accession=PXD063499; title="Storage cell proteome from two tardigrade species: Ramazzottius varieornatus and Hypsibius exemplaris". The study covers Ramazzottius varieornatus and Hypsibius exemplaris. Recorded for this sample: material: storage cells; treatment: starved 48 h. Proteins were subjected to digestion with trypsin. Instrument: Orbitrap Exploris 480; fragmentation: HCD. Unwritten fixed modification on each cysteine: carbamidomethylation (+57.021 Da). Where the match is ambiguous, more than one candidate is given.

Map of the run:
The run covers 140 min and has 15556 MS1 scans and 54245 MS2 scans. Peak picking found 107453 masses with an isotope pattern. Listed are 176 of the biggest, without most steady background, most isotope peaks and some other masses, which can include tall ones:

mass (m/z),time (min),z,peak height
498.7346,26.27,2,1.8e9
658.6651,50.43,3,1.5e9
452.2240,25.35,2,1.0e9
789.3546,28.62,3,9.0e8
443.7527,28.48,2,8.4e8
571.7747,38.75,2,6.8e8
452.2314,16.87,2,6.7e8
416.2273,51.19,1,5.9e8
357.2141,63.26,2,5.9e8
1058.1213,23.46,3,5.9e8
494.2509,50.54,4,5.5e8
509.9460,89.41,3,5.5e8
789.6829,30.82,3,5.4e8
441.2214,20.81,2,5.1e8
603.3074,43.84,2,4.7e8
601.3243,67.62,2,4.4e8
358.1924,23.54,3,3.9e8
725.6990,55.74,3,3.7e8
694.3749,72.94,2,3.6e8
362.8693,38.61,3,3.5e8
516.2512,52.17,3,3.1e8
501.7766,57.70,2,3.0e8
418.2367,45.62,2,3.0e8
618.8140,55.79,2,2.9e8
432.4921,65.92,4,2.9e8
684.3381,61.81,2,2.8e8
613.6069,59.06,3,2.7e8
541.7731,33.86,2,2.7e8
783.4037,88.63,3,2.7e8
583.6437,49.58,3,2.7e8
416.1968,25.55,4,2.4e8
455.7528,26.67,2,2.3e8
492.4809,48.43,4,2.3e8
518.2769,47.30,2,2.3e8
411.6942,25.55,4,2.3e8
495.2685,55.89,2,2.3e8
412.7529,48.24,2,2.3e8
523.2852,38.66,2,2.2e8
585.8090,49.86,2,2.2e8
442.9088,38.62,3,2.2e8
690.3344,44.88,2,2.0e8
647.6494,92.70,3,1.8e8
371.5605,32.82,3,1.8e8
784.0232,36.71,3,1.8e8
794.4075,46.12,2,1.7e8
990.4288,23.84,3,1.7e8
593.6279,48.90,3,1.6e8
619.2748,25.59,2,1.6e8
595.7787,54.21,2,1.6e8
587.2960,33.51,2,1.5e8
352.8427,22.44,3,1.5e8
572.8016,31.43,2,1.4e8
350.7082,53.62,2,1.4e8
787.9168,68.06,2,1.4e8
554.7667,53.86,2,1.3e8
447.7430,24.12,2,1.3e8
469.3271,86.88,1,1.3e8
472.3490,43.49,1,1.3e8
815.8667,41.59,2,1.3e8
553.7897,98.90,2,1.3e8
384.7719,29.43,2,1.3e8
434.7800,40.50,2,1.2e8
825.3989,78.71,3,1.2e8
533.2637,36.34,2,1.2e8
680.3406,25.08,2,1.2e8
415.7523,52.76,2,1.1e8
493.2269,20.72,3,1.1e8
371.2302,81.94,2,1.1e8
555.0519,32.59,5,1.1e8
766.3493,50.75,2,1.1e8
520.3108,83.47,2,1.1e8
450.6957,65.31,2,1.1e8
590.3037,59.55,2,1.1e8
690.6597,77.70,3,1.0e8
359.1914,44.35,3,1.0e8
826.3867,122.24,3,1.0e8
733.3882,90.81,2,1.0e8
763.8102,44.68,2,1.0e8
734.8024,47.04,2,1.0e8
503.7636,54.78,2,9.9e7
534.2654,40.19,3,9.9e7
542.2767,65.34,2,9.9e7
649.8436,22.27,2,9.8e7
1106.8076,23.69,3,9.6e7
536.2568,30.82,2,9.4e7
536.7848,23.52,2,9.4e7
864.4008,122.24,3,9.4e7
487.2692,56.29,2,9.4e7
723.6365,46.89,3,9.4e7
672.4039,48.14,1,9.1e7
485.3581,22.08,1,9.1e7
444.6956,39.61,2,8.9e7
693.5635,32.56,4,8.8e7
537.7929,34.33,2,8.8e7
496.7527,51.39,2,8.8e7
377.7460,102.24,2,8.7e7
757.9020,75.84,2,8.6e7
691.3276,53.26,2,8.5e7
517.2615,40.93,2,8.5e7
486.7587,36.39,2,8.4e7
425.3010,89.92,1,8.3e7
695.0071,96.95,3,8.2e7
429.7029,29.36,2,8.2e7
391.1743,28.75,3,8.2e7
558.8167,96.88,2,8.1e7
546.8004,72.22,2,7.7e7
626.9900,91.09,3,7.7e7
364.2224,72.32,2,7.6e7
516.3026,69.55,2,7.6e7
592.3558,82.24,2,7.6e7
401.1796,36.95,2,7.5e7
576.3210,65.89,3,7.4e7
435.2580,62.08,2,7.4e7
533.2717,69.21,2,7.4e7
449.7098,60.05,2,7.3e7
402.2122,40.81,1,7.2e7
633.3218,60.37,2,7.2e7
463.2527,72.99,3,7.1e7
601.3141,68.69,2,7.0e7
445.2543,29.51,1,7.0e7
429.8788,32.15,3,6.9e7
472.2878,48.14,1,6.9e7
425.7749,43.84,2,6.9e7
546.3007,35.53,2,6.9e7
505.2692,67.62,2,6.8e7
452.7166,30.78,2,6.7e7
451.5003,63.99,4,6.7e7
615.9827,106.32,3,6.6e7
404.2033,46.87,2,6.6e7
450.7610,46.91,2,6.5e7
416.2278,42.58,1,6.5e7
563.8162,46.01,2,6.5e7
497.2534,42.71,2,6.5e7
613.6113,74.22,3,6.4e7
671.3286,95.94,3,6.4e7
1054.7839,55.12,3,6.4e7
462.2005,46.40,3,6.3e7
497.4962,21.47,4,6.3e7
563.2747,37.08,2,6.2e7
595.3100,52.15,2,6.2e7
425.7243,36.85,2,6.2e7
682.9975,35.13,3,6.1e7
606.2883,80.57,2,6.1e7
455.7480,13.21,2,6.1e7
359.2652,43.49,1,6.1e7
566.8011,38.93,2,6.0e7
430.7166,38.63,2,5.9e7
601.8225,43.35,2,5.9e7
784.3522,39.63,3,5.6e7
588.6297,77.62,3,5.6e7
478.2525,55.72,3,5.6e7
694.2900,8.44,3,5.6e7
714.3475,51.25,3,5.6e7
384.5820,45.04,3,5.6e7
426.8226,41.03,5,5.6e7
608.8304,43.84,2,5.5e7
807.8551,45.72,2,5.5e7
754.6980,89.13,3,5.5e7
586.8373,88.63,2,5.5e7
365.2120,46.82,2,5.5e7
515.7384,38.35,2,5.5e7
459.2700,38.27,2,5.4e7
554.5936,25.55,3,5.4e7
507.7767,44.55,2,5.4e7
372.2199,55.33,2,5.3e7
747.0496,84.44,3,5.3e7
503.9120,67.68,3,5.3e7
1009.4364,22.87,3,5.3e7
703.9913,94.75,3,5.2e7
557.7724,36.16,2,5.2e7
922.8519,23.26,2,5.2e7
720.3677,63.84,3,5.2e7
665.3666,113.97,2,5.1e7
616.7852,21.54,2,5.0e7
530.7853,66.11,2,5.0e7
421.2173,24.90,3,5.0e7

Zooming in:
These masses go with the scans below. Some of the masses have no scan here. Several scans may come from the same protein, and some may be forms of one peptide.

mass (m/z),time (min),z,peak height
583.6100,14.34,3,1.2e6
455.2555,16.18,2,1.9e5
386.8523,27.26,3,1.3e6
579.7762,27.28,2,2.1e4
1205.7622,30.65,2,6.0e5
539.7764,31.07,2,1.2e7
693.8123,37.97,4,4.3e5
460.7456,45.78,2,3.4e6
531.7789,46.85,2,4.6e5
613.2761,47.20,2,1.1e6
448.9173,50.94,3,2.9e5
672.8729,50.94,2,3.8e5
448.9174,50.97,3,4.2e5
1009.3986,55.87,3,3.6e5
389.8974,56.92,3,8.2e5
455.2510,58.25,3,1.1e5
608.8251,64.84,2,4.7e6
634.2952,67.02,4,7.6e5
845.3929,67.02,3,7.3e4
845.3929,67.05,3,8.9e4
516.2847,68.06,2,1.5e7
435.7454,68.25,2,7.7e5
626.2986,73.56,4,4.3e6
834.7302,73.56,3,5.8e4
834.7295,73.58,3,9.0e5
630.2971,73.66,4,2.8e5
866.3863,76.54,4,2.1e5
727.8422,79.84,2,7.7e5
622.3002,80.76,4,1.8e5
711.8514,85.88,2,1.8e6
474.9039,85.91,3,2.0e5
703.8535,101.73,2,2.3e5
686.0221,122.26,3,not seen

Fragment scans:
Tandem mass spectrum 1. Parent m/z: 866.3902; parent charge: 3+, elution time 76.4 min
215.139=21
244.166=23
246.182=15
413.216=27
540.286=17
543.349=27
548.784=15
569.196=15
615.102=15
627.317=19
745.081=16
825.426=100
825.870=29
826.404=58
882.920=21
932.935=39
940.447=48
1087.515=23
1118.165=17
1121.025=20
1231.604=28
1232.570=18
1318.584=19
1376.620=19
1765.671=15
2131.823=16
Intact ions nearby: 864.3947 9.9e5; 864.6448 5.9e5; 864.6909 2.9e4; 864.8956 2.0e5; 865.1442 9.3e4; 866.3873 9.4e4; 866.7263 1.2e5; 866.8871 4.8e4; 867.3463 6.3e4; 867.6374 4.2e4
Peak labels: y4 = 540.286; y5 +S = 627.317; y7 +PT = 825.426; y7++ = 413.216; y8 +D = 940.447; y9 +F = 1087.515; y12 +SGS = 1318.584; y16++ = 825.870; y18++ +TL = 932.935; y24-H2O++ = 1232.570; b6-NH3 = 569.196; internal-TL = 215.139
Suggested sequence: DAGNNNFTLSSTGSGSFDPTSHVER (0.90)
From: Choline/carnitine acyltransferase domain-containing protein (RvY_14218-1, A0A1D1VUF6)

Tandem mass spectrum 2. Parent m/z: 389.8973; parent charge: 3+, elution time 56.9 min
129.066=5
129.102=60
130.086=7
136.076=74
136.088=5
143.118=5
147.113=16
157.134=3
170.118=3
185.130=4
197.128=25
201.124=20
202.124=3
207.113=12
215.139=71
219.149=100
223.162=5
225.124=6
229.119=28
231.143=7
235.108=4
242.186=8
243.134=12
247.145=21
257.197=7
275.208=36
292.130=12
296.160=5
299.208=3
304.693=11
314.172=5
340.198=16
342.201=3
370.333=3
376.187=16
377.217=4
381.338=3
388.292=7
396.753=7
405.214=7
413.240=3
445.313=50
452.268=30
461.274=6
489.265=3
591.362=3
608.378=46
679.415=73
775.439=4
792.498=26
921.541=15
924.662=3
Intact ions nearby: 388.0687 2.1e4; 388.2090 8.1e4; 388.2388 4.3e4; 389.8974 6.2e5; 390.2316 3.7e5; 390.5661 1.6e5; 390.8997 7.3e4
Peak labels: y1 +K = 147.113; y2 +K = 275.208; y3 +I = 388.292; y4 +G = 445.313; y4++ = 223.162; y5 +Y = 608.378; y5++ = 304.693; y6 +A = 679.415; y7 +I = 792.498; y7++ = 396.753; y8 +E = 921.541; y8++ = 461.274; b2 +FV = 247.145; b3 +E = 376.187; y1-H2O = 129.102; y1-NH3 = 130.086; y2-H2O = 257.197; y8-H2O++ = 452.268; a2 = 219.149; internal-IA-CO = 157.134; internal-IA = 185.130; internal-VE-CO = 201.124; internal-AY-CO = 207.113; internal-EI-CO = 215.139; internal-EI-H2O = 225.124; internal-VE = 229.119; internal-AY = 235.108; internal-IK = 242.186; internal-EI = 243.134; internal-AYG = 292.130; internal-EIA-H2O = 296.160; internal-GIK = 299.208; internal-EIA = 314.172; internal-VEI = 342.201; internal-IAYG = 405.214; internal-VEIA = 413.240; immonium Y = 136.076
Suggested sequence: FVEIAYGIKK (0.99)
From: Translation elongation factor EF1B beta/delta subunit guanine nucleotide exchange domain-containing protein (RvY_12384-1, A0A1D1VNJ5)

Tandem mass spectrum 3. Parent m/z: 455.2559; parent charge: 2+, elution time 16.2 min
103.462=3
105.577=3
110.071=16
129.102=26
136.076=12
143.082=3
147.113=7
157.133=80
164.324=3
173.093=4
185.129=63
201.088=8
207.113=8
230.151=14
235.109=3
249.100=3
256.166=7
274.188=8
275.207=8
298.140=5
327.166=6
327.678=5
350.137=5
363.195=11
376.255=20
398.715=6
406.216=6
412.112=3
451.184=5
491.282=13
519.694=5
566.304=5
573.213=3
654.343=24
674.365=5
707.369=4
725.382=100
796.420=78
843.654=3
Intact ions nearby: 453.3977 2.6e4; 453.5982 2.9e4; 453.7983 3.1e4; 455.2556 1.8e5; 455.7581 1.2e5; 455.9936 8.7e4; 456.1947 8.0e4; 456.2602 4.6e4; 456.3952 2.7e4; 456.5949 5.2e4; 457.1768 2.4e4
Peak labels: y1 +K = 147.113; y2 +K = 275.207; y3 +T = 376.255; y4 +D = 491.282; y5 +Y = 654.343; y5++ = 327.678; y6 +A = 725.382; y6++ = 363.195; y7 +A = 796.420; y7++ = 398.715; b2 +LA = 185.129; b3 +A = 256.166; y1-H2O = 129.102; y6-H2O = 707.369; a2 = 157.133; internal-AA = 143.082; internal-AY-CO = 207.113; internal-TK = 230.151; internal-AY = 235.109; internal-AYD = 350.137; internal-AYDT = 451.184; immonium Y = 136.076
Suggested sequence: LAAYDTKK (0.99)
From: Translation elongation factor EF1B beta/delta subunit guanine nucleotide exchange domain-containing protein (RvY_12384-1, A0A1D1VNJ5)

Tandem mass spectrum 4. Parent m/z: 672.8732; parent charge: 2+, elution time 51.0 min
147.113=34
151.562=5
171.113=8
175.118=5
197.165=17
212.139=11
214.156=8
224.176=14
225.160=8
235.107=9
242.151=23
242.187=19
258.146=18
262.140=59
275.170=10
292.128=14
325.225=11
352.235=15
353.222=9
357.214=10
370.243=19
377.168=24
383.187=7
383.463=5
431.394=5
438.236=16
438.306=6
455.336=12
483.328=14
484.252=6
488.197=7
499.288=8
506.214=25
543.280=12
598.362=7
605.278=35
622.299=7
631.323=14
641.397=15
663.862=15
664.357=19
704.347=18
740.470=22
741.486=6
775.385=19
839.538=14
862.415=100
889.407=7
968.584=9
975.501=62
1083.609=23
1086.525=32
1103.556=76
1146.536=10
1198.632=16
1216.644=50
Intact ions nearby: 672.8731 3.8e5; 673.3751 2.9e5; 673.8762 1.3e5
Peak labels: y1 +K = 147.113; y2 +D = 262.140; y3 +D = 377.168; y4 +E = 506.214; y5 +V = 605.278; y6 +V = 704.347; y7 +A = 775.385; y8 +S = 862.415; y9 +I = 975.501; y10 +Q = 1103.556; y11 +L = 1216.644; b2 +KL = 242.187; b3 +Q = 370.243; b4 +I = 483.328; b6 +SA = 641.397; b7 +V = 740.470; b8 +V = 839.538; b9 +E = 968.584; b10 +D = 1083.609; b11 +D = 1198.632; y4-H2O = 488.197; y10-NH3 = 1086.525; y10-H2O++ = 543.280; b2-H2O = 224.176; b2-NH3 = 225.160; b3-H2O = 352.235; b3-NH3 = 353.222; a4 = 455.336; precursor-H2O++ = 663.862; precursor-NH3++ = 664.357; internal-AV = 171.113; internal-LQ-CO = 214.156; internal-LQ = 242.151; internal-SAV = 258.146; internal-SAVV = 357.214
Suggested sequence: KLQISAVVEDDK (0.99)
From: Translation elongation factor EF1B beta/delta subunit guanine nucleotide exchange domain-containing protein (RvY_12384-1, A0A1D1VNJ5)

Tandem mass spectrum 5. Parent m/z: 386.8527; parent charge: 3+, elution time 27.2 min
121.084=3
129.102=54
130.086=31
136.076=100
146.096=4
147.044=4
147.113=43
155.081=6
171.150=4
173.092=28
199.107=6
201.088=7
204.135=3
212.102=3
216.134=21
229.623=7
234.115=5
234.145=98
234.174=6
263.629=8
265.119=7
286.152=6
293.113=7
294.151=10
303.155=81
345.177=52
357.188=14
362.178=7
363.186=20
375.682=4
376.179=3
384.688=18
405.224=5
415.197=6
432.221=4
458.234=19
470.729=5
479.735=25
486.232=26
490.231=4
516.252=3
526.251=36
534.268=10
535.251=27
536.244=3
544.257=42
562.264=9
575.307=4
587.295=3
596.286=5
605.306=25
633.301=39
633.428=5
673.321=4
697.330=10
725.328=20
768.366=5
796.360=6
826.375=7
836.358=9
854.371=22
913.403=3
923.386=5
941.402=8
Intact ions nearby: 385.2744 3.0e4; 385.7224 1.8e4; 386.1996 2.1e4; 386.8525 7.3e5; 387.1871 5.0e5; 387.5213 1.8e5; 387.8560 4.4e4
Peak labels: y1 +K = 147.113; y2 +S = 234.145; y3 +E = 363.186; y4 +Y = 526.251; y4++ = 263.629; y5 +F = 673.321; y7++ +RE = 479.735; y8++ +E = 544.257; b2 +AE = 201.088; b3 +R = 357.188; b4 +E = 486.232; b5 +F = 633.301; b6 +Y = 796.360; y1-H2O = 129.102; y1-NH3 = 130.086; y2-H2O = 216.134; y3-H2O = 345.177; y7-H2O++ = 470.729; y8-H2O++ = 535.251; a2 = 173.092; a4 = 458.234; a5 = 605.306; a6 = 768.366; internal-YE-CO = 265.119; internal-ER = 286.152; internal-YE = 293.113; internal-ERE = 415.197; internal-EREF = 562.264; internal-REFY = 596.286; immonium Y = 136.076
Suggested sequence: AEREFYESK (0.99)
From: Translation elongation factor EF1B beta/delta subunit guanine nucleotide exchange domain-containing protein (RvY_12384-1, A0A1D1VNJ5)

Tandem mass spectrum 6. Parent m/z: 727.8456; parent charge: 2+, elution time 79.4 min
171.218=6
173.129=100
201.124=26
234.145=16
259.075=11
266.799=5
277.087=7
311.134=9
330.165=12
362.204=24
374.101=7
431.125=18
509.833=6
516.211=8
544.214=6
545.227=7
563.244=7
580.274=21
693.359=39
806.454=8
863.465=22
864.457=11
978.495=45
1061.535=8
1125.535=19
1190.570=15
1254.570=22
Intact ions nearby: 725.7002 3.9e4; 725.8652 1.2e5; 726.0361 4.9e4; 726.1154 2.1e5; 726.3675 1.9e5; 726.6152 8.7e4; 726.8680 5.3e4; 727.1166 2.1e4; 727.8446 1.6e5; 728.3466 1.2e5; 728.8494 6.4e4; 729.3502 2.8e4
Peak labels: y2 +SK = 234.145; y4 +GA = 362.204; y5 +W(diox) = 580.274; y6 +L = 693.359; y8 +GL = 863.465; y9 +D = 978.495; y10 +M(ox) = 1125.535; y11 +E = 1254.570; b2 +SI = 201.124; b3 +E = 330.165; y5-NH3 = 563.244; y10-CH4SO = 1061.535; y11-CH4SO = 1190.570; a2 = 173.129; internal-EM(ox)-H2O = 259.075; internal-EM(ox) = 277.087
Suggested sequence: SIEM(ox)DGLLW(diox)GASK (0.90)
From: Translation elongation factor EF1B beta/delta subunit guanine nucleotide exchange domain-containing protein (RvY_12384-1, A0A1D1VNJ5)

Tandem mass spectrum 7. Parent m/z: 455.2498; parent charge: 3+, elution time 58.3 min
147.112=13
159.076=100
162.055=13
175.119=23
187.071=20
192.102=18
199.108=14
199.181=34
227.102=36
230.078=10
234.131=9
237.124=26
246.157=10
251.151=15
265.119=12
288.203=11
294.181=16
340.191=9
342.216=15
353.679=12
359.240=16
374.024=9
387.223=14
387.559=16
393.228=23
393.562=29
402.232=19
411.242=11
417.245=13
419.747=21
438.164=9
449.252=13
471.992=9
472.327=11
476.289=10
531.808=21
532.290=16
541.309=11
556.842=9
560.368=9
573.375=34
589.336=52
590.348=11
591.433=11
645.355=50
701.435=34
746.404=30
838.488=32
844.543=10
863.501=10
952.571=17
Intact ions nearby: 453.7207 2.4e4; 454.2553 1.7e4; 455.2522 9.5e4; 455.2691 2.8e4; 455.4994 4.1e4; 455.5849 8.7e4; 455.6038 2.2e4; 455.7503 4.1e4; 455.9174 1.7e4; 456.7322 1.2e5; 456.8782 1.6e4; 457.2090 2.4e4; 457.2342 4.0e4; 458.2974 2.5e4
Peak labels: y1 +R = 175.119; y2 +A = 246.157; y3 +L = 359.240; y4 +L = 472.327; y5 +T = 573.375; y6 +Q = 701.435; y7 +H = 838.488; y7++ = 419.747; y8++ +L = 476.289; y10++ +PE = 589.336; y10+++ = 393.228; b2 +DA = 187.071; y3-NH3 = 342.216; y7-NH3++ = 411.242; y9-H2O++ = 531.808; y9-NH3++ = 532.290; a2 = 159.076; precursor-H2O+++ = 449.252; internal-PE-CO = 199.108; internal-PE = 227.102; internal-LH = 251.151; y10+++ M+1 = 393.562
Suggested sequence: DAPELHQTLLAR (0.99)
From: Choline/carnitine acyltransferase domain-containing protein (RvY_14218-1, A0A1D1VUF6)

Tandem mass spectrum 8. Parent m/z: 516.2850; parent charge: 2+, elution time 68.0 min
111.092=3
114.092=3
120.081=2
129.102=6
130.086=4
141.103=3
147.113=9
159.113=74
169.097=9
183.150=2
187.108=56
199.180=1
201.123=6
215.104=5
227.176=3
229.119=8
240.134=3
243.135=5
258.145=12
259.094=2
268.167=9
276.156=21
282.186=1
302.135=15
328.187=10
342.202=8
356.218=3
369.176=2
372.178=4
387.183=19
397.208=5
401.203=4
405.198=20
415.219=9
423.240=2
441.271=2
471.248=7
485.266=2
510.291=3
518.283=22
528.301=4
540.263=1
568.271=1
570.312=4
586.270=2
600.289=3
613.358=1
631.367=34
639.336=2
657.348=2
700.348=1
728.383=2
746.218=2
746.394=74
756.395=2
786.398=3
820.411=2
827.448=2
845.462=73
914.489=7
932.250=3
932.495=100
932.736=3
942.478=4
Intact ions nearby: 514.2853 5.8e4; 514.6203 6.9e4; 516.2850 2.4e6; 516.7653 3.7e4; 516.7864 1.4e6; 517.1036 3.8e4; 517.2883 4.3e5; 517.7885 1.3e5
Peak labels: y1 +K = 147.113; y2 +E = 276.156; y3 +E = 405.198; y4 +L = 518.283; y5 +L = 631.367; y6 +D = 746.394; y7 +V = 845.462; y8 +S = 932.495; b2 +VS = 187.108; b4 +VD = 401.203; y1-H2O = 129.102; y1-NH3 = 130.086; y2-H2O = 258.145; y3-H2O = 387.183; y5-H2O = 613.358; y6-H2O = 728.383; y7-H2O = 827.448; y8-H2O = 914.489; b2-H2O = 169.097; b3-H2O = 268.167; a2 = 159.113; internal-LL-CO = 199.180; internal-DL-CO = 201.123; internal-VD = 215.104; internal-LL = 227.176; internal-DL = 229.119; internal-LE = 243.135; internal-EE = 259.094; internal-SVD = 302.135; internal-VDL = 328.187; internal-DLL = 342.202; internal-LLE = 356.218; internal-LEE = 372.178; internal-SVDL = 415.219; internal-VDLL = 441.271; internal-DLLE = 471.248
Suggested sequence: VSVDLLEEK (0.99)
From: Translation elongation factor EF1B beta/delta subunit guanine nucleotide exchange domain-containing protein (RvY_12384-1, A0A1D1VNJ5)

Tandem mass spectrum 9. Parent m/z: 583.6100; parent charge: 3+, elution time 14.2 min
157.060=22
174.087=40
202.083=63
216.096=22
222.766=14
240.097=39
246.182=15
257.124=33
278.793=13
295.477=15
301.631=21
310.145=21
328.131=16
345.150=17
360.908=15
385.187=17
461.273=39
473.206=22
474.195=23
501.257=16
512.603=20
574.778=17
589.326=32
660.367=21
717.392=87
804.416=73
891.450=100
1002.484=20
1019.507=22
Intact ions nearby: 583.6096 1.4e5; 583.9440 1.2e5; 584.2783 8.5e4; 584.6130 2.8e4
Peak labels: y2 +VK = 246.182; y4 +SQ = 461.273; y5 +Q = 589.326; y6 +A = 660.367; y7 +G = 717.392; y8 +S = 804.416; y9 +S = 891.450; y10 +Q = 1019.507; b2 +NS = 202.083; b5 +GSQ = 474.195; y10-NH3 = 1002.484; y10-H2O++ = 501.257; b4-H2O = 328.131; a2 = 174.087; internal-SQ = 216.096; internal-QQ = 257.124
Suggested sequence: NSGSQQQQSSGAQSQVK (0.99)
From: Translation elongation factor EF1B beta/delta subunit guanine nucleotide exchange domain-containing protein (RvY_12384-1, A0A1D1VNJ5)

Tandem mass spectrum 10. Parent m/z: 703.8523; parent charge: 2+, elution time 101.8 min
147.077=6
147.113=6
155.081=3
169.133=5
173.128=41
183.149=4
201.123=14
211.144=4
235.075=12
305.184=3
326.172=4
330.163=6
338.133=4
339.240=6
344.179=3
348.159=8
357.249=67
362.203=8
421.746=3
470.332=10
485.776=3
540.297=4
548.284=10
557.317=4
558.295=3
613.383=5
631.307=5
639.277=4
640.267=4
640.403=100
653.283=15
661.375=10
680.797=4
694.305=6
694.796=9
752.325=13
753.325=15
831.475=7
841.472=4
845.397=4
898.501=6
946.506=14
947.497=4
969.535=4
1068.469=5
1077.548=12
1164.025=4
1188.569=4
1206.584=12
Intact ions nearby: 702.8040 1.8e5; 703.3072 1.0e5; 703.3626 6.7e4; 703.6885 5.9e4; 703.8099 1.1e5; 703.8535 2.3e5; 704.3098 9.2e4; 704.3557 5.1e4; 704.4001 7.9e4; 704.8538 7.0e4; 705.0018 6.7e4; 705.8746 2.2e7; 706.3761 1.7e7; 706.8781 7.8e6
Against scan 6, this peptide measures about 47.99 Da lighter. The peaks in common include that scan's b2, b3 and y4. Moved by the same mass: that scan's y10 to 1077.548, y11 to 1206.584.
Peak labels: y1 +K = 147.113; y3 +AS = 305.184; y4 +G = 362.203; y5 +W = 548.284; y6 +L = 661.375; y8 +GL = 831.475; y9 +D = 946.506; y10 +M = 1077.548; y11 +E = 1206.584; b2 +SI = 201.123; b3 +E = 330.163; y11-H2O = 1188.569; a2 = 173.128
Suggested sequence: SIEMDGLLWGASK (0.99)
From: Translation elongation factor EF1B beta/delta subunit guanine nucleotide exchange domain-containing protein (RvY_12384-1, A0A1D1VNJ5)

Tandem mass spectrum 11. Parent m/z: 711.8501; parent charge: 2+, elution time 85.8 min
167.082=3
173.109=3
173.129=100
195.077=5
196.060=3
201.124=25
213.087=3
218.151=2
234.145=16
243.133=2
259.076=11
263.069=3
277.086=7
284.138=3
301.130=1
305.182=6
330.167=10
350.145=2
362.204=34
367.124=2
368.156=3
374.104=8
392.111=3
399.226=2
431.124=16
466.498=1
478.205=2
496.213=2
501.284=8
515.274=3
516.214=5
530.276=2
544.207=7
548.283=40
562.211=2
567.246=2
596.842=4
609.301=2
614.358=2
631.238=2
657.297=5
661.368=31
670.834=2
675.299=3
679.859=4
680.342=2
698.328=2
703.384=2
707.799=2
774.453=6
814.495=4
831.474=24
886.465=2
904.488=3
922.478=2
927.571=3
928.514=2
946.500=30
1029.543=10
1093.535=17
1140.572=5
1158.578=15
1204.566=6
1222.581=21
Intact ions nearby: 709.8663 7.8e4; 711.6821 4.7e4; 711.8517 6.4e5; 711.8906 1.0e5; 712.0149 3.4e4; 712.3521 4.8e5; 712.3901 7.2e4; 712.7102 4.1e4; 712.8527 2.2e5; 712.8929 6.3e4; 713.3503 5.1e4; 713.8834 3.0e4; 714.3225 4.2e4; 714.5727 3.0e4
Against scan 10, this peptide measures about 16.00 Da heavier. The peaks in common include scan 10's b2, b3, y3, y4, y5, y6, y8 and y9. Shifted by that mass: scan 10's y10 to 1093.535, y11 to 1222.581.
Peak labels: y2 +SK = 234.145; y3 +A = 305.182; y4 +G = 362.204; y5 +W = 548.283; y6 +L = 661.368; y7 +L = 774.453; y8 +G = 831.474; y9 +D = 946.500; y10 +M(ox) = 1093.535; y11 +E = 1222.581; b2 +SI = 201.124; b3 +E = 330.167; y5-H2O = 530.276; y10-CH4SO = 1029.543; y11-CH4SO = 1158.578; y11-H2O = 1204.566; b6-H2O = 631.238; a2 = 173.129; internal-IE = 243.133; internal-EM(ox)-H2O = 259.076; internal-M(ox)D = 263.069; internal-EM(ox) = 277.086; internal-EM(ox)D-H2O = 374.104; internal-EM(ox)D = 392.111; internal-DGLL = 399.226
Suggested sequence: SIEM(ox)DGLLWGASK (0.99)
From: Translation elongation factor EF1B beta/delta subunit guanine nucleotide exchange domain-containing protein (RvY_12384-1, A0A1D1VNJ5)

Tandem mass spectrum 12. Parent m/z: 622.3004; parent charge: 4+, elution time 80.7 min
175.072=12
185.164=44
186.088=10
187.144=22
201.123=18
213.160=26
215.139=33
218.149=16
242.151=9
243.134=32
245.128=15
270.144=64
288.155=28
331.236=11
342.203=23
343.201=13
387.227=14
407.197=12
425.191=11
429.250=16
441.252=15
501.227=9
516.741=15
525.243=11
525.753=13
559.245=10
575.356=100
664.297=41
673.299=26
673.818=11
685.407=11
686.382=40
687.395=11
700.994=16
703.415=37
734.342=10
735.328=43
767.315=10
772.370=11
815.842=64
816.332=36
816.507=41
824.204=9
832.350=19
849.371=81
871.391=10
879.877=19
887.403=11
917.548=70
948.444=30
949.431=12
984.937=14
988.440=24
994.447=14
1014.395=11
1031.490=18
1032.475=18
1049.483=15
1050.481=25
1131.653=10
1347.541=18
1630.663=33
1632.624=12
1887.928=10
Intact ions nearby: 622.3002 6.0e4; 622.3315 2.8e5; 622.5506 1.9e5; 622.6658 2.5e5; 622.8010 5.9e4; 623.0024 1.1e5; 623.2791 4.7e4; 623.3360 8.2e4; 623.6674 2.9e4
Peak labels: y3 +MEK = 407.197; y5 +HE = 673.299; y6 +V = 772.370; y7 +D = 887.403; y8 +T = 988.440; y9++ +E = 559.245; y11 +DD = 1347.541; y12++ +W = 767.315; y13 +P = 1630.663; y13++ = 815.842; y14++ +K = 879.877; y17++ +LEV = 1050.481; b2 +SS = 175.072; b3 +I = 288.155; b4 +V = 387.227; y16-H2O++ = 984.937; b3-H2O = 270.144; b18-H2O++ = 1031.490; internal-VLE = 342.203
Suggested sequence: SSIVLEVKPWDDETDVHEMEK (0.99)
From: Translation elongation factor EF1B beta/delta subunit guanine nucleotide exchange domain-containing protein (RvY_12384-1, A0A1D1VNJ5)
Likely also present: KAGDEYANVTIQPFLAK [z=3] - y2 = 218.149; y3 = 331.236; y5 = 575.356; b6 = 664.297; y6 = 703.415; b7 = 735.328; b8 = 849.371; y8 = 917.548; b9 = 948.444

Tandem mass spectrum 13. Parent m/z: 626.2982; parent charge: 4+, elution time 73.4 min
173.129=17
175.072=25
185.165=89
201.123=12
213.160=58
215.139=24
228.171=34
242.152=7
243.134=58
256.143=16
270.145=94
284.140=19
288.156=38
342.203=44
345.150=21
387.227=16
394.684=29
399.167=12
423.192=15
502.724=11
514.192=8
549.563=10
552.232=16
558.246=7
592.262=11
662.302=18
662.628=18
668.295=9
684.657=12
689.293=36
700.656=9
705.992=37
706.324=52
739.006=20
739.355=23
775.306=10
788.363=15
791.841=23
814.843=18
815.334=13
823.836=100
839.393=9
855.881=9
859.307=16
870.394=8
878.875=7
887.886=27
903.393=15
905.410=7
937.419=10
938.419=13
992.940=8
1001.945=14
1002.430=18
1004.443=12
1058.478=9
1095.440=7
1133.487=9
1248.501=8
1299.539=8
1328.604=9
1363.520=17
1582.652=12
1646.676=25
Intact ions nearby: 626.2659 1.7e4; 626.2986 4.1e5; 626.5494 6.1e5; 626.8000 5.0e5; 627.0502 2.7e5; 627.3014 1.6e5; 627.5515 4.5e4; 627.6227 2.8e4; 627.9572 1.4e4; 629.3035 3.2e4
Against scan 12, the neutral mass is about 15.99 Da heavier. Shared peaks include scan 12's b2, b3 and b4. Moved by the same mass: scan 12's y3 to 423.192, y5 to 689.293, y6 to 788.363, y7 to 903.393, y8 to 1004.443.
Peak labels: y3 +M(ox)EK = 423.192; y4 +E = 552.232; y5 +H = 689.293; y5++ = 345.150; y6 +V = 788.363; y6++ = 394.684; y7 +D = 903.393; y8 +T = 1004.443; y8++ = 502.724; y9 +E = 1133.487; y10 +D = 1248.501; y11 +D = 1363.520; y12++ +W = 775.306; y13 +P = 1646.676; y13++ = 823.836; y13+++ = 549.563; y14++ +K = 887.886; y14+++ = 592.262; y15++ +V = 937.419; y16++ +E = 1001.945; y16+++ = 668.295; y17++ +L = 1058.478; y17+++ = 705.992; y18+++ +V = 739.006; b2 +SS = 175.072; b3 +I = 288.156; b4 +V = 387.227; y7-CH4SO = 839.393; y9-H2O++ = 558.246; y11-CH4SO = 1299.539; y13-CH4SO++ = 791.841; y13-H2O++ = 814.843; y13-NH3++ = 815.334; y14-CH4SO++ = 855.881; y14-H2O++ = 878.875; y16-H2O++ = 992.940; b3-H2O = 270.145; internal-SI-CO = 173.129; internal-IV-CO = 185.165; internal-SI = 201.123; internal-IV = 213.160; internal-LE-CO = 215.139; internal-VK = 228.171; internal-LE = 243.134; internal-PW-CO = 256.143; internal-PW = 284.140; internal-VLE = 342.203; internal-PWD = 399.167; internal-PWDD = 514.192; y17+++ M+1 = 706.324
Suggested sequence: SSIVLEVKPWDDETDVHEM(ox)EK (0.99)
From: Translation elongation factor EF1B beta/delta subunit guanine nucleotide exchange domain-containing protein (RvY_12384-1, A0A1D1VNJ5)

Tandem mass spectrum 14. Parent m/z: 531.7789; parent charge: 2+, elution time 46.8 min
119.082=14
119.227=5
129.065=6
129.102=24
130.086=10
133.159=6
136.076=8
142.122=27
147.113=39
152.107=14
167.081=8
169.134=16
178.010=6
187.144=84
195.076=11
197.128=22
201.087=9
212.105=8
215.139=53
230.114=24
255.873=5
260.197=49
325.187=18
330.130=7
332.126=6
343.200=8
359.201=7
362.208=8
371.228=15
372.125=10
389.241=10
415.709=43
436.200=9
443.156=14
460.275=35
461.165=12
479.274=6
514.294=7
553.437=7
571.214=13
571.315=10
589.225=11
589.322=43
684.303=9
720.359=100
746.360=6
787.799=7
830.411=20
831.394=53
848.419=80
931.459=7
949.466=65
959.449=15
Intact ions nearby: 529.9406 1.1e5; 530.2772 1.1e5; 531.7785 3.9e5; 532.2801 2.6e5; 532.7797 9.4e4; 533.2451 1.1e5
Peak labels: y1 +K = 147.113; y2 +I = 260.197; y3 +E = 389.241; y4 +A = 460.275; y5 +E = 589.322; y6 +M = 720.359; y7 +Q = 848.419; y8 +T = 949.466; b2 +LT = 215.139; b3 +Q = 343.200; y1-H2O = 129.102; y1-NH3 = 130.086; y3-H2O = 371.228; y5-H2O = 571.315; y7-H2O = 830.411; y7-NH3 = 831.394; y7-H2O++ = 415.709; y8-H2O = 931.459; b2-H2O = 197.128; b3-H2O = 325.187; a2 = 187.144; internal-EA = 201.087; internal-TQ-H2O = 212.105; internal-TQ = 230.114; internal-EAE = 330.130; internal-MEA = 332.126
Suggested sequence: LTQMEAEIK (0.99)
From: Translation elongation factor EF1B beta/delta subunit guanine nucleotide exchange domain-containing protein (RvY_12384-1, A0A1D1VNJ5)

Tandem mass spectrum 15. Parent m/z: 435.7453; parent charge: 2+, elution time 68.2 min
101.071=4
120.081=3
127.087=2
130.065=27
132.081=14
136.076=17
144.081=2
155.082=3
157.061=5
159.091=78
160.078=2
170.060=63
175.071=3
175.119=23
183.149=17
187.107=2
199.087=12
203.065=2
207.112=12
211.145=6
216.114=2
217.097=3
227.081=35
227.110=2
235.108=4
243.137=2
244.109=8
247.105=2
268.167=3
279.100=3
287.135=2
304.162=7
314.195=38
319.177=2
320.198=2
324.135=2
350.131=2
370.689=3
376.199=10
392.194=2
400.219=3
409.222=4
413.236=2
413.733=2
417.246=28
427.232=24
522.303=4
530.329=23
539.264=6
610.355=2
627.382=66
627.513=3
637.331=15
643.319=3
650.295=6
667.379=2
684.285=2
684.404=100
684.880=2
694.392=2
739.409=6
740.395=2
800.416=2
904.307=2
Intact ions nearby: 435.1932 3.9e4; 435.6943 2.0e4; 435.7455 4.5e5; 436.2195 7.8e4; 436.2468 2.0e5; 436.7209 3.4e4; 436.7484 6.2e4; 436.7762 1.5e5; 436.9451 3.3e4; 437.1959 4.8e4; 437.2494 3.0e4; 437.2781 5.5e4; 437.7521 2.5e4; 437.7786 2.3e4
Peak labels: y1 +R = 175.119; y2 +E = 304.162; y3 +L = 417.246; y4 +I = 530.329; y5 +P = 627.382; y5++ = 314.195; y6 +G = 684.404; b2 +WG = 244.109; y2-NH3 = 287.135; y3-NH3 = 400.219; y5-NH3 = 610.355; y6-NH3 = 667.379; a2 = 216.114; precursor-NH3++ = 427.232; internal-GP-CO = 127.087; internal-GP = 155.082; internal-PI-CO = 183.149; internal-PI = 211.145; internal-GPI = 268.167; immonium W = 159.091
Suggested sequence: WGPILER (0.99)
From: Translation elongation factor EF1B beta/delta subunit guanine nucleotide exchange domain-containing protein (RvY_12384-1, A0A1D1VNJ5)

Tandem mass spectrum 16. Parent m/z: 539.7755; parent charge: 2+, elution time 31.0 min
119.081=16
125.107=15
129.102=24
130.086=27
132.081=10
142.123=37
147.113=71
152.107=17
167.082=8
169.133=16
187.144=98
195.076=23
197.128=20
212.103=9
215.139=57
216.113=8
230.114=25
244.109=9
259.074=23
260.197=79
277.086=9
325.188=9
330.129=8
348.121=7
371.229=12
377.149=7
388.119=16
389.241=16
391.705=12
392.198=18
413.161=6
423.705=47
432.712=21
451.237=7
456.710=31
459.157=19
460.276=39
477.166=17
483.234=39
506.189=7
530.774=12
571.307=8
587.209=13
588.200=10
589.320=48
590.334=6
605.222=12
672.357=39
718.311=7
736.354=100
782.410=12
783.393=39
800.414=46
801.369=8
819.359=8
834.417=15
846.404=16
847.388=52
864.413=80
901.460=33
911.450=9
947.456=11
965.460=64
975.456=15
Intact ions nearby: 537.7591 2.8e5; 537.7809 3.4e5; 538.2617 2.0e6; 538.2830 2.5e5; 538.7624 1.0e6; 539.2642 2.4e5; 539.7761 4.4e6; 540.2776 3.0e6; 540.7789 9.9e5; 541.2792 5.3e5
Compared with scan 14, the neutral mass is about 15.99 Da heavier. The peaks in common include scan 14's b2, y1, y2, y3, y4 and y5. Shifted by that mass: scan 14's y6 to 736.354, y7 to 864.413, y8 to 965.460.
Peak labels: y1 +K = 147.113; y2 +I = 260.197; y3 +E = 389.241; y4 +A = 460.276; y5 +E = 589.320; y6 +M(ox) = 736.354; y7 +Q = 864.413; y7++ = 432.712; y8 +T = 965.460; y8++ = 483.234; b2 +LT = 215.139; b7 = 819.359; y1-H2O = 129.102; y1-NH3 = 130.086; y3-H2O = 371.229; y5-H2O = 571.307; y6-CH4SO = 672.357; y7-CH4SO = 800.414; y7-H2O = 846.404; y7-NH3 = 847.388; y7-H2O++ = 423.705; y8-CH4SO = 901.460; y8-H2O = 947.456; y8-CH4SO++ = 451.237; b2-H2O = 197.128; b3-H2O = 325.188; a2 = 187.144; precursor-H2O++ = 530.774; internal-TQ-H2O = 212.103; internal-TQ = 230.114; internal-M(ox)E-H2O = 259.074; internal-M(ox)E = 277.086; internal-EAE = 330.129; internal-M(ox)EA = 348.121; internal-TQM(ox) = 377.149; internal-M(ox)EAE = 477.166; internal-TQM(ox)E = 506.189
Suggested sequence: LTQM(ox)EAEIK (0.99)
From: Translation elongation factor EF1B beta/delta subunit guanine nucleotide exchange domain-containing protein (RvY_12384-1, A0A1D1VNJ5)

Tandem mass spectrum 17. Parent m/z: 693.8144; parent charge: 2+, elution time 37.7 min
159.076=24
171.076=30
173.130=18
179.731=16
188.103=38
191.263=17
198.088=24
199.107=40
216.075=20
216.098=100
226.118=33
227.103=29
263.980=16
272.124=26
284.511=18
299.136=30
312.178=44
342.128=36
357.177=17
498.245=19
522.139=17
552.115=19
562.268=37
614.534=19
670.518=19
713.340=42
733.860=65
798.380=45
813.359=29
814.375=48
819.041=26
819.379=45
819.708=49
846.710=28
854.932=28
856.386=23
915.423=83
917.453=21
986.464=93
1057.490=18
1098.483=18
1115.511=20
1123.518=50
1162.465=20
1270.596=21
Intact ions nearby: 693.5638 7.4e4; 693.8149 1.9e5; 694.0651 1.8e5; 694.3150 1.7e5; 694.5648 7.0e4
Peak labels: no assignments
Suggested sequence: no peptide assigned

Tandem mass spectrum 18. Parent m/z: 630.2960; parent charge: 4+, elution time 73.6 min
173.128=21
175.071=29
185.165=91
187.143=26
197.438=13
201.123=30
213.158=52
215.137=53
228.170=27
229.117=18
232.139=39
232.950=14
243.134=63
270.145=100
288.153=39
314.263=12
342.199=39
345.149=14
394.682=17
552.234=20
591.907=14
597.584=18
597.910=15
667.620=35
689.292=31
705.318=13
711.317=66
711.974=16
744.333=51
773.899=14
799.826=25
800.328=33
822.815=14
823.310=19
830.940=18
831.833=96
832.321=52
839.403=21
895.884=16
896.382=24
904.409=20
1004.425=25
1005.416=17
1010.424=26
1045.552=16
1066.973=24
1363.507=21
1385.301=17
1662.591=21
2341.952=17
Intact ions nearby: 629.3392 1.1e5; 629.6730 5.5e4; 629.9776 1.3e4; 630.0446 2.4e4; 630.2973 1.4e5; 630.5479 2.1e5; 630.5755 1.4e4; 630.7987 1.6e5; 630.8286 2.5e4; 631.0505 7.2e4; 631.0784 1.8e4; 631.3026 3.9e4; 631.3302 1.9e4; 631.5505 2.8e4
Compared with scan 13, the neutral mass is about 15.99 Da heavier. Recurring here: scan 13's b2, b3, y4, y5, y5++, y6++, y8 and y11. Moved by the same mass, divided by the ion's charge: that scan's y13++ to 831.833, y14++ to 895.884, y14+++ to 597.584, y17+++ to 711.317, y18+++ to 744.333.
Peak labels: y4 = 552.234; y5 +H = 689.292; y5++ = 345.149; y6++ +V = 394.682; y8 +TD = 1004.425; y11 +DDE = 1363.507; y13++ +PW(ox) = 831.833; y14++ +K = 895.884; y14+++ = 597.584; y17+++ +LEV = 711.317; y18+++ +V = 744.333; b2 +SS = 175.071; b3 +I = 288.153; y13-CH4SO++ = 799.826; y13-H2O++ = 822.815; y13-NH3++ = 823.310; b3-H2O = 270.145; internal-VLE = 342.199; y13-CH4SO++ M+1 = 800.328; y14++ M+1 = 896.382
Suggested sequence: SSIVLEVKPW(ox)DDETDVHEM(ox)EK (0.65); else SSIVLEVKP(ox)WDDETDVHEM(ox)EK (0.05); else none of these (0.30)
Positional isomers that this scan does not fully resolve.
From: Translation elongation factor EF1B beta/delta subunit guanine nucleotide exchange domain-containing protein (RvY_12384-1, A0A1D1VNJ5), if the peptide is right

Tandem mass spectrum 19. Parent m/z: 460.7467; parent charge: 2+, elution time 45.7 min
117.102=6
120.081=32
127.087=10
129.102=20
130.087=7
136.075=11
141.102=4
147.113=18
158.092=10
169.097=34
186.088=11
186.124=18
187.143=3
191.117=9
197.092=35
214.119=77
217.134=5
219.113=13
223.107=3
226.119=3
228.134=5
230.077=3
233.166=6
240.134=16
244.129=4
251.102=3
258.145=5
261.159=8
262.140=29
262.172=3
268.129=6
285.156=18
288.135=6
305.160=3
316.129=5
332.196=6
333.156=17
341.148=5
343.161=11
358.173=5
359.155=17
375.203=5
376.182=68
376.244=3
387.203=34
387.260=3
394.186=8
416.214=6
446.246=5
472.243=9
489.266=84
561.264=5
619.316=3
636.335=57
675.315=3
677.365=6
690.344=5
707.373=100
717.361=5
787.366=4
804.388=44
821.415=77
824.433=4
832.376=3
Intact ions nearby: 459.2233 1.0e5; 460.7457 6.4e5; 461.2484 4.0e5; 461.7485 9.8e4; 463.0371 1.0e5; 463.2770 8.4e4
Peak labels: y1 +K = 147.113; y2 +D = 262.140; y3 +N = 376.182; y4 +L = 489.266; y5 +F = 636.335; y6 +A = 707.373; y7 +N = 821.415; b2 +VN = 214.119; b3 +A = 285.156; y1-H2O = 129.102; y1-NH3 = 130.087; y2-H2O = 244.129; y3-H2O = 358.173; y3-NH3 = 359.155; y4-NH3 = 472.243; y6-NH3 = 690.344; y7-NH3 = 804.388; b2-NH3 = 197.092; b3-NH3 = 268.129; a2 = 186.124; internal-NA-CO = 158.092; internal-NA = 186.088; internal-AF-CO = 191.117; internal-AF = 219.113; internal-LN = 228.134; internal-ND = 230.077; internal-FL-CO = 233.166; internal-FL = 261.159; internal-AFL = 332.196; internal-NAF = 333.156; internal-LND = 343.161; internal-FLN = 375.203; immonium F = 120.081
Suggested sequence: VNAFLNDK (0.99)
From: Translation elongation factor EF1B beta/delta subunit guanine nucleotide exchange domain-containing protein (RvY_12384-1, A0A1D1VNJ5)

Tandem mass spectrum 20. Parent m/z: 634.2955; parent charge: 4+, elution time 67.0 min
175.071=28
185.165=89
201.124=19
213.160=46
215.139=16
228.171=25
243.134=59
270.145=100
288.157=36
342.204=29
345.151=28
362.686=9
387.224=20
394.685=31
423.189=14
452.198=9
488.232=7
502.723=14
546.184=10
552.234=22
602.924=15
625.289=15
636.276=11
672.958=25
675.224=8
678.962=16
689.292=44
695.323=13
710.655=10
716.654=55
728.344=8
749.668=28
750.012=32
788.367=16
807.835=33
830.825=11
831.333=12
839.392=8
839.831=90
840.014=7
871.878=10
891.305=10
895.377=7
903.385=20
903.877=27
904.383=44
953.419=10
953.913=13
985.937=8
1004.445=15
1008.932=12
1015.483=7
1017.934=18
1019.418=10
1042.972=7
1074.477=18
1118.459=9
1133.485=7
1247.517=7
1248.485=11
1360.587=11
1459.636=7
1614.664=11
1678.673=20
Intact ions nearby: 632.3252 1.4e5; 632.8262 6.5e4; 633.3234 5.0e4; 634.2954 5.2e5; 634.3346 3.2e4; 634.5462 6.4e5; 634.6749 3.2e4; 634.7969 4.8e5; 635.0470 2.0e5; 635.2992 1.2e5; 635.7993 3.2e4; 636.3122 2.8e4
Against scan 13, the neutral mass is about 31.99 Da heavier. Shared peaks include scan 13's y5, y5++, y6, y6++, y7, y8, y8++ and y9. Moved by the same mass, divided by the ion's charge: that scan's y13 to 1678.673, y13++ to 839.831, y14++ to 903.877, y14+++ to 602.924, y15++ to 953.419.
Peak labels: y3 +M(ox)EK = 423.189; y4 +E = 552.234; y5 +H = 689.292; y5++ = 345.151; y6 +V = 788.367; y6++ = 394.685; y7 +D = 903.385; y7++ = 452.198; y8 +T = 1004.445; y8++ = 502.723; y9 +E = 1133.485; y13 = 1678.673; y13++ = 839.831; y14++ +K = 903.877; y14+++ = 602.924; y15++ +V = 953.419; y16++ +E = 1017.934; y16+++ = 678.962; y17++ +L = 1074.477; y17+++ = 716.654; y18+++ +V = 749.668; b2 +SS = 175.071; b3 +I = 288.157; b4 +V = 387.224; y6-CH4SO++ = 362.686; y7-CH4SO = 839.392; y13-CH4SO = 1614.664; y13-CH4SO++ = 807.835; y13-H2O++ = 830.825; y14-CH4SO++ = 871.878; y14-NH3++ = 895.377; y16-CH4SO++ = 985.937; y16-H2O++ = 1008.932; b3-H2O = 270.145; internal-IV-CO = 185.165; internal-SI = 201.124; internal-IV = 213.160; internal-LE-CO = 215.139; internal-VK = 228.171; internal-LE = 243.134; internal-VLE = 342.204; internal-PW(diox)DD = 546.184; internal-PW(diox)DDE = 675.224; y13-H2O++ M+1 = 831.333; y14++ M+1 = 904.383; y15++ M+1 = 953.913
Suggested sequence: SSIVLEVKPW(diox)DDETDVHEM(ox)EK (0.85); else none of these (0.15)
From: Translation elongation factor EF1B beta/delta subunit guanine nucleotide exchange domain-containing protein (RvY_12384-1, A0A1D1VNJ5)

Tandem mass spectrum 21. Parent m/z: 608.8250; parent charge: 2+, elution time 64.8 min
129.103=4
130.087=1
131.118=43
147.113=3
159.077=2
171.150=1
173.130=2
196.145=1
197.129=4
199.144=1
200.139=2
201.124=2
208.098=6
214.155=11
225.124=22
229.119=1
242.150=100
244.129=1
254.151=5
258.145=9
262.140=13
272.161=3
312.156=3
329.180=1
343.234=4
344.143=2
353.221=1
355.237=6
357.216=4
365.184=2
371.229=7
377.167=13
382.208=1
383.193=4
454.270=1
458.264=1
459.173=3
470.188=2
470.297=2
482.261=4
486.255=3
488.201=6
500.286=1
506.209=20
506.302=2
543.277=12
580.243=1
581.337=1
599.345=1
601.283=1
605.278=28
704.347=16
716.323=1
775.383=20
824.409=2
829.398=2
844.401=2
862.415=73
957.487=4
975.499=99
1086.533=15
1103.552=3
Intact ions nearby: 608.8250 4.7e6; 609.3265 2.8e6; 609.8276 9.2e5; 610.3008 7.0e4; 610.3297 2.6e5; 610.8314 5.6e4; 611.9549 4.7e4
Relative to scan 4, the neutral mass is about 128.10 Da lighter. Shared peaks include that scan's y3, y4, y5, y6, y7, y8, y9 and y10. Shifted by that mass: that scan's b3 to 242.150 (b2 here), b4 to 355.237 (b3 here).
Peak labels: y1 +K = 147.113; y2 +D = 262.140; y3 +D = 377.167; y4 +E = 506.209; y5 +V = 605.278; y6 +V = 704.347; y7 +A = 775.383; y8 +S = 862.415; y9 +I = 975.499; y10 +Q = 1103.552; b2 +LQ = 242.150; b3 +I = 355.237; y1-H2O = 129.103; y1-NH3 = 130.087; y2-H2O = 244.129; y4-H2O = 488.201; y8-H2O = 844.401; y9-H2O = 957.487; y10-NH3 = 1086.533; y10-H2O++ = 543.277; b2-NH3 = 225.124; a2 = 214.155; internal-SA = 159.077; internal-VV-CO = 171.150; internal-IS-CO = 173.130; internal-VV = 199.144; internal-IS = 201.124; internal-VE = 229.119; internal-ISA-H2O = 254.151; internal-SAV = 258.145; internal-ISA = 272.161; internal-QIS = 329.180; internal-VED = 344.143; internal-SAVV = 357.216; internal-ISAV = 371.229; internal-VEDD = 459.173
Suggested sequence: LQISAVVEDDK (0.99)
From: Translation elongation factor EF1B beta/delta subunit guanine nucleotide exchange domain-containing protein (RvY_12384-1, A0A1D1VNJ5)

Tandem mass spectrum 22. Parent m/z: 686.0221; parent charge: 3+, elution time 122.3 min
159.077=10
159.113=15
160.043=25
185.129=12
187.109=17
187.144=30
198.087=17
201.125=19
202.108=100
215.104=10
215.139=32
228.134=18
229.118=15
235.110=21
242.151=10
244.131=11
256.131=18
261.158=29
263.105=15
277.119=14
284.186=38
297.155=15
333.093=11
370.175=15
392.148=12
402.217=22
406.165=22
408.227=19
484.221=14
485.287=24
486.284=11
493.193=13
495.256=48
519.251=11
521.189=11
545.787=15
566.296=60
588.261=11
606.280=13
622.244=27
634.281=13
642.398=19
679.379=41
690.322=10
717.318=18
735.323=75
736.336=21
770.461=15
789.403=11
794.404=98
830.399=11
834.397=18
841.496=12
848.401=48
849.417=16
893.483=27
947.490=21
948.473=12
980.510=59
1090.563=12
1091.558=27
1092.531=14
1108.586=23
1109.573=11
Peak labels: y2 +NK = 261.158; y3 +F = 408.227; y4 +S = 495.256; y5 +A = 566.296; y6 +I = 679.379; y7 +D = 794.404; y8 +V = 893.483; y9 +S = 980.510; y10 +Q = 1108.586; b2 +IT = 215.139; b5 +DFE = 606.280; b6 +E = 735.323; b7 +L = 848.401; b8 +V = 947.490; y2-NH3 = 244.131; y10-H2O = 1090.563; y10-NH3 = 1091.558; y10-H2O++ = 545.787; b5-H2O = 588.261; b6-H2O = 717.318; b7-H2O = 830.399; a2 = 187.144; internal-AS = 159.077; internal-SV-CO = 159.113; internal-IA = 185.129; internal-SV = 187.109; internal-DI-CO = 201.125; internal-VD = 215.104; internal-VQ = 228.134; internal-DI = 229.118; internal-SF = 235.110; internal-DF = 263.105; internal-FE = 277.119; internal-DFE = 392.148; internal-FEE = 406.165; internal-TDFE = 493.193; internal-FEEL = 519.251; internal-DFEE = 521.189
Suggested sequence: ITDFEELVQSVDIASFNK via the M+1 peak (0.90)
From: Translation elongation factor EF1B beta/delta subunit guanine nucleotide exchange domain-containing protein (RvY_12384-1, A0A1D1VNJ5)

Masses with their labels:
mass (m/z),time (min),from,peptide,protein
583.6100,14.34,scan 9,NSGSQQQQSSGAQSQVK,Translation elongation factor EF1B beta/delta subunit guanine nucleotide exchange domain-containing protein (A0A1D1VNJ5)
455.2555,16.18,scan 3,LAAYDTKK,Translation elongation factor EF1B beta/delta subunit guanine nucleotide exchange domain-containing protein (A0A1D1VNJ5)
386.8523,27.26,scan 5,AEREFYESK,Translation elongation factor EF1B beta/delta subunit guanine nucleotide exchange domain-containing protein (A0A1D1VNJ5)
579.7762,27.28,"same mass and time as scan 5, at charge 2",AEREFYESK,Translation elongation factor EF1B beta/delta subunit guanine nucleotide exchange domain-containing protein (A0A1D1VNJ5)
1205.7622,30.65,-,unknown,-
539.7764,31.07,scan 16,LTQM(ox)EAEIK,Translation elongation factor EF1B beta/delta subunit guanine nucleotide exchange domain-containing protein (A0A1D1VNJ5)
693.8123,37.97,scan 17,unknown,-
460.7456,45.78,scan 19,VNAFLNDK,Translation elongation factor EF1B beta/delta subunit guanine nucleotide exchange domain-containing protein (A0A1D1VNJ5)
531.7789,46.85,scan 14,LTQMEAEIK,Translation elongation factor EF1B beta/delta subunit guanine nucleotide exchange domain-containing protein (A0A1D1VNJ5)
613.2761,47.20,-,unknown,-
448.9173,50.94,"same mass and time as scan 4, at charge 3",KLQISAVVEDDK,Translation elongation factor EF1B beta/delta subunit guanine nucleotide exchange domain-containing protein (A0A1D1VNJ5)
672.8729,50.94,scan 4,KLQISAVVEDDK,Translation elongation factor EF1B beta/delta subunit guanine nucleotide exchange domain-containing protein (A0A1D1VNJ5)
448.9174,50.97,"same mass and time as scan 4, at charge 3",KLQISAVVEDDK,Translation elongation factor EF1B beta/delta subunit guanine nucleotide exchange domain-containing protein (A0A1D1VNJ5)
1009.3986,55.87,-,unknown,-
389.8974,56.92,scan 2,FVEIAYGIKK,Translation elongation factor EF1B beta/delta subunit guanine nucleotide exchange domain-containing protein (A0A1D1VNJ5)
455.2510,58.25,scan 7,DAPELHQTLLAR,Choline/carnitine acyltransferase domain-containing protein (A0A1D1VUF6)
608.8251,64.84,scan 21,LQISAVVEDDK,Translation elongation factor EF1B beta/delta subunit guanine nucleotide exchange domain-containing protein (A0A1D1VNJ5)
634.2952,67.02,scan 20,SSIVLEVKPW(diox)DDETDVHEM(ox)EK,Translation elongation factor EF1B beta/delta subunit guanine nucleotide exchange domain-containing protein (A0A1D1VNJ5)
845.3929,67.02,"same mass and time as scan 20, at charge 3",SSIVLEVKPW(diox)DDETDVHEM(ox)EK,Translation elongation factor EF1B beta/delta subunit guanine nucleotide exchange domain-containing protein (A0A1D1VNJ5)
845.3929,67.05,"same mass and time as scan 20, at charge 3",SSIVLEVKPW(diox)DDETDVHEM(ox)EK,Translation elongation factor EF1B beta/delta subunit guanine nucleotide exchange domain-containing protein (A0A1D1VNJ5)
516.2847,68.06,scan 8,VSVDLLEEK,Translation elongation factor EF1B beta/delta subunit guanine nucleotide exchange domain-containing protein (A0A1D1VNJ5)
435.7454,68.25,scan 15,WGPILER,Translation elongation factor EF1B beta/delta subunit guanine nucleotide exchange domain-containing protein (A0A1D1VNJ5)
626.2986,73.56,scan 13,SSIVLEVKPWDDETDVHEM(ox)EK,Translation elongation factor EF1B beta/delta subunit guanine nucleotide exchange domain-containing protein (A0A1D1VNJ5)
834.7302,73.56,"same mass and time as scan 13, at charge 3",SSIVLEVKPWDDETDVHEM(ox)EK,Translation elongation factor EF1B beta/delta subunit guanine nucleotide exchange domain-containing protein (A0A1D1VNJ5)
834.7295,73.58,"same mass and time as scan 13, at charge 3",SSIVLEVKPWDDETDVHEM(ox)EK,Translation elongation factor EF1B beta/delta subunit guanine nucleotide exchange domain-containing protein (A0A1D1VNJ5)
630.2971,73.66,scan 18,SSIVLEVKPW(ox)DDETDVHEM(ox)EK (uncertain),"Translation elongation factor EF1B beta/delta subunit guanine nucleotide exchange domain-containing protein (A0A1D1VNJ5), if the peptide is right"
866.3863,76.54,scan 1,DAGNNNFTLSSTGSGSFDPTSHVER,Choline/carnitine acyltransferase domain-containing protein (A0A1D1VUF6)
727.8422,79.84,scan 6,SIEM(ox)DGLLW(diox)GASK,Translation elongation factor EF1B beta/delta subunit guanine nucleotide exchange domain-containing protein (A0A1D1VNJ5)
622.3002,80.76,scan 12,SSIVLEVKPWDDETDVHEMEK,Translation elongation factor EF1B beta/delta subunit guanine nucleotide exchange domain-containing protein (A0A1D1VNJ5)
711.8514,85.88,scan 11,SIEM(ox)DGLLWGASK,Translation elongation factor EF1B beta/delta subunit guanine nucleotide exchange domain-containing protein (A0A1D1VNJ5)
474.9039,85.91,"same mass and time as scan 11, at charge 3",SIEM(ox)DGLLWGASK,Translation elongation factor EF1B beta/delta subunit guanine nucleotide exchange domain-containing protein (A0A1D1VNJ5)
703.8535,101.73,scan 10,SIEMDGLLWGASK,Translation elongation factor EF1B beta/delta subunit guanine nucleotide exchange domain-containing protein (A0A1D1VNJ5)
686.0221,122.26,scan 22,ITDFEELVQSVDIASFNK via the M+1 peak,Translation elongation factor EF1B beta/delta subunit guanine nucleotide exchange domain-containing protein (A0A1D1VNJ5)

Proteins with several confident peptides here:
- Scans 1 and 7: 2 peptides of Choline/carnitine acyltransferase domain-containing protein (RvY_14218-1, A0A1D1VUF6). These scans cover residues 117-128 and 416-440 of its 716 residues.
- Scans 2, 3, 4, 5, 6, 8, 9, 10, 11, 12, 13, 14, 15, 16, 19, 20, 21 and 22: 13 peptides of Translation elongation factor EF1B beta/delta subunit guanine nucleotide exchange domain-containing protein (RvY_12384-1, A0A1D1VNJ5). These scans cover residues 2-9, 20-28, 43-51, 60-66, 71-87, 134-141, 151-171 and 175-235 of its 236 residues. Scan 18 may belong here too.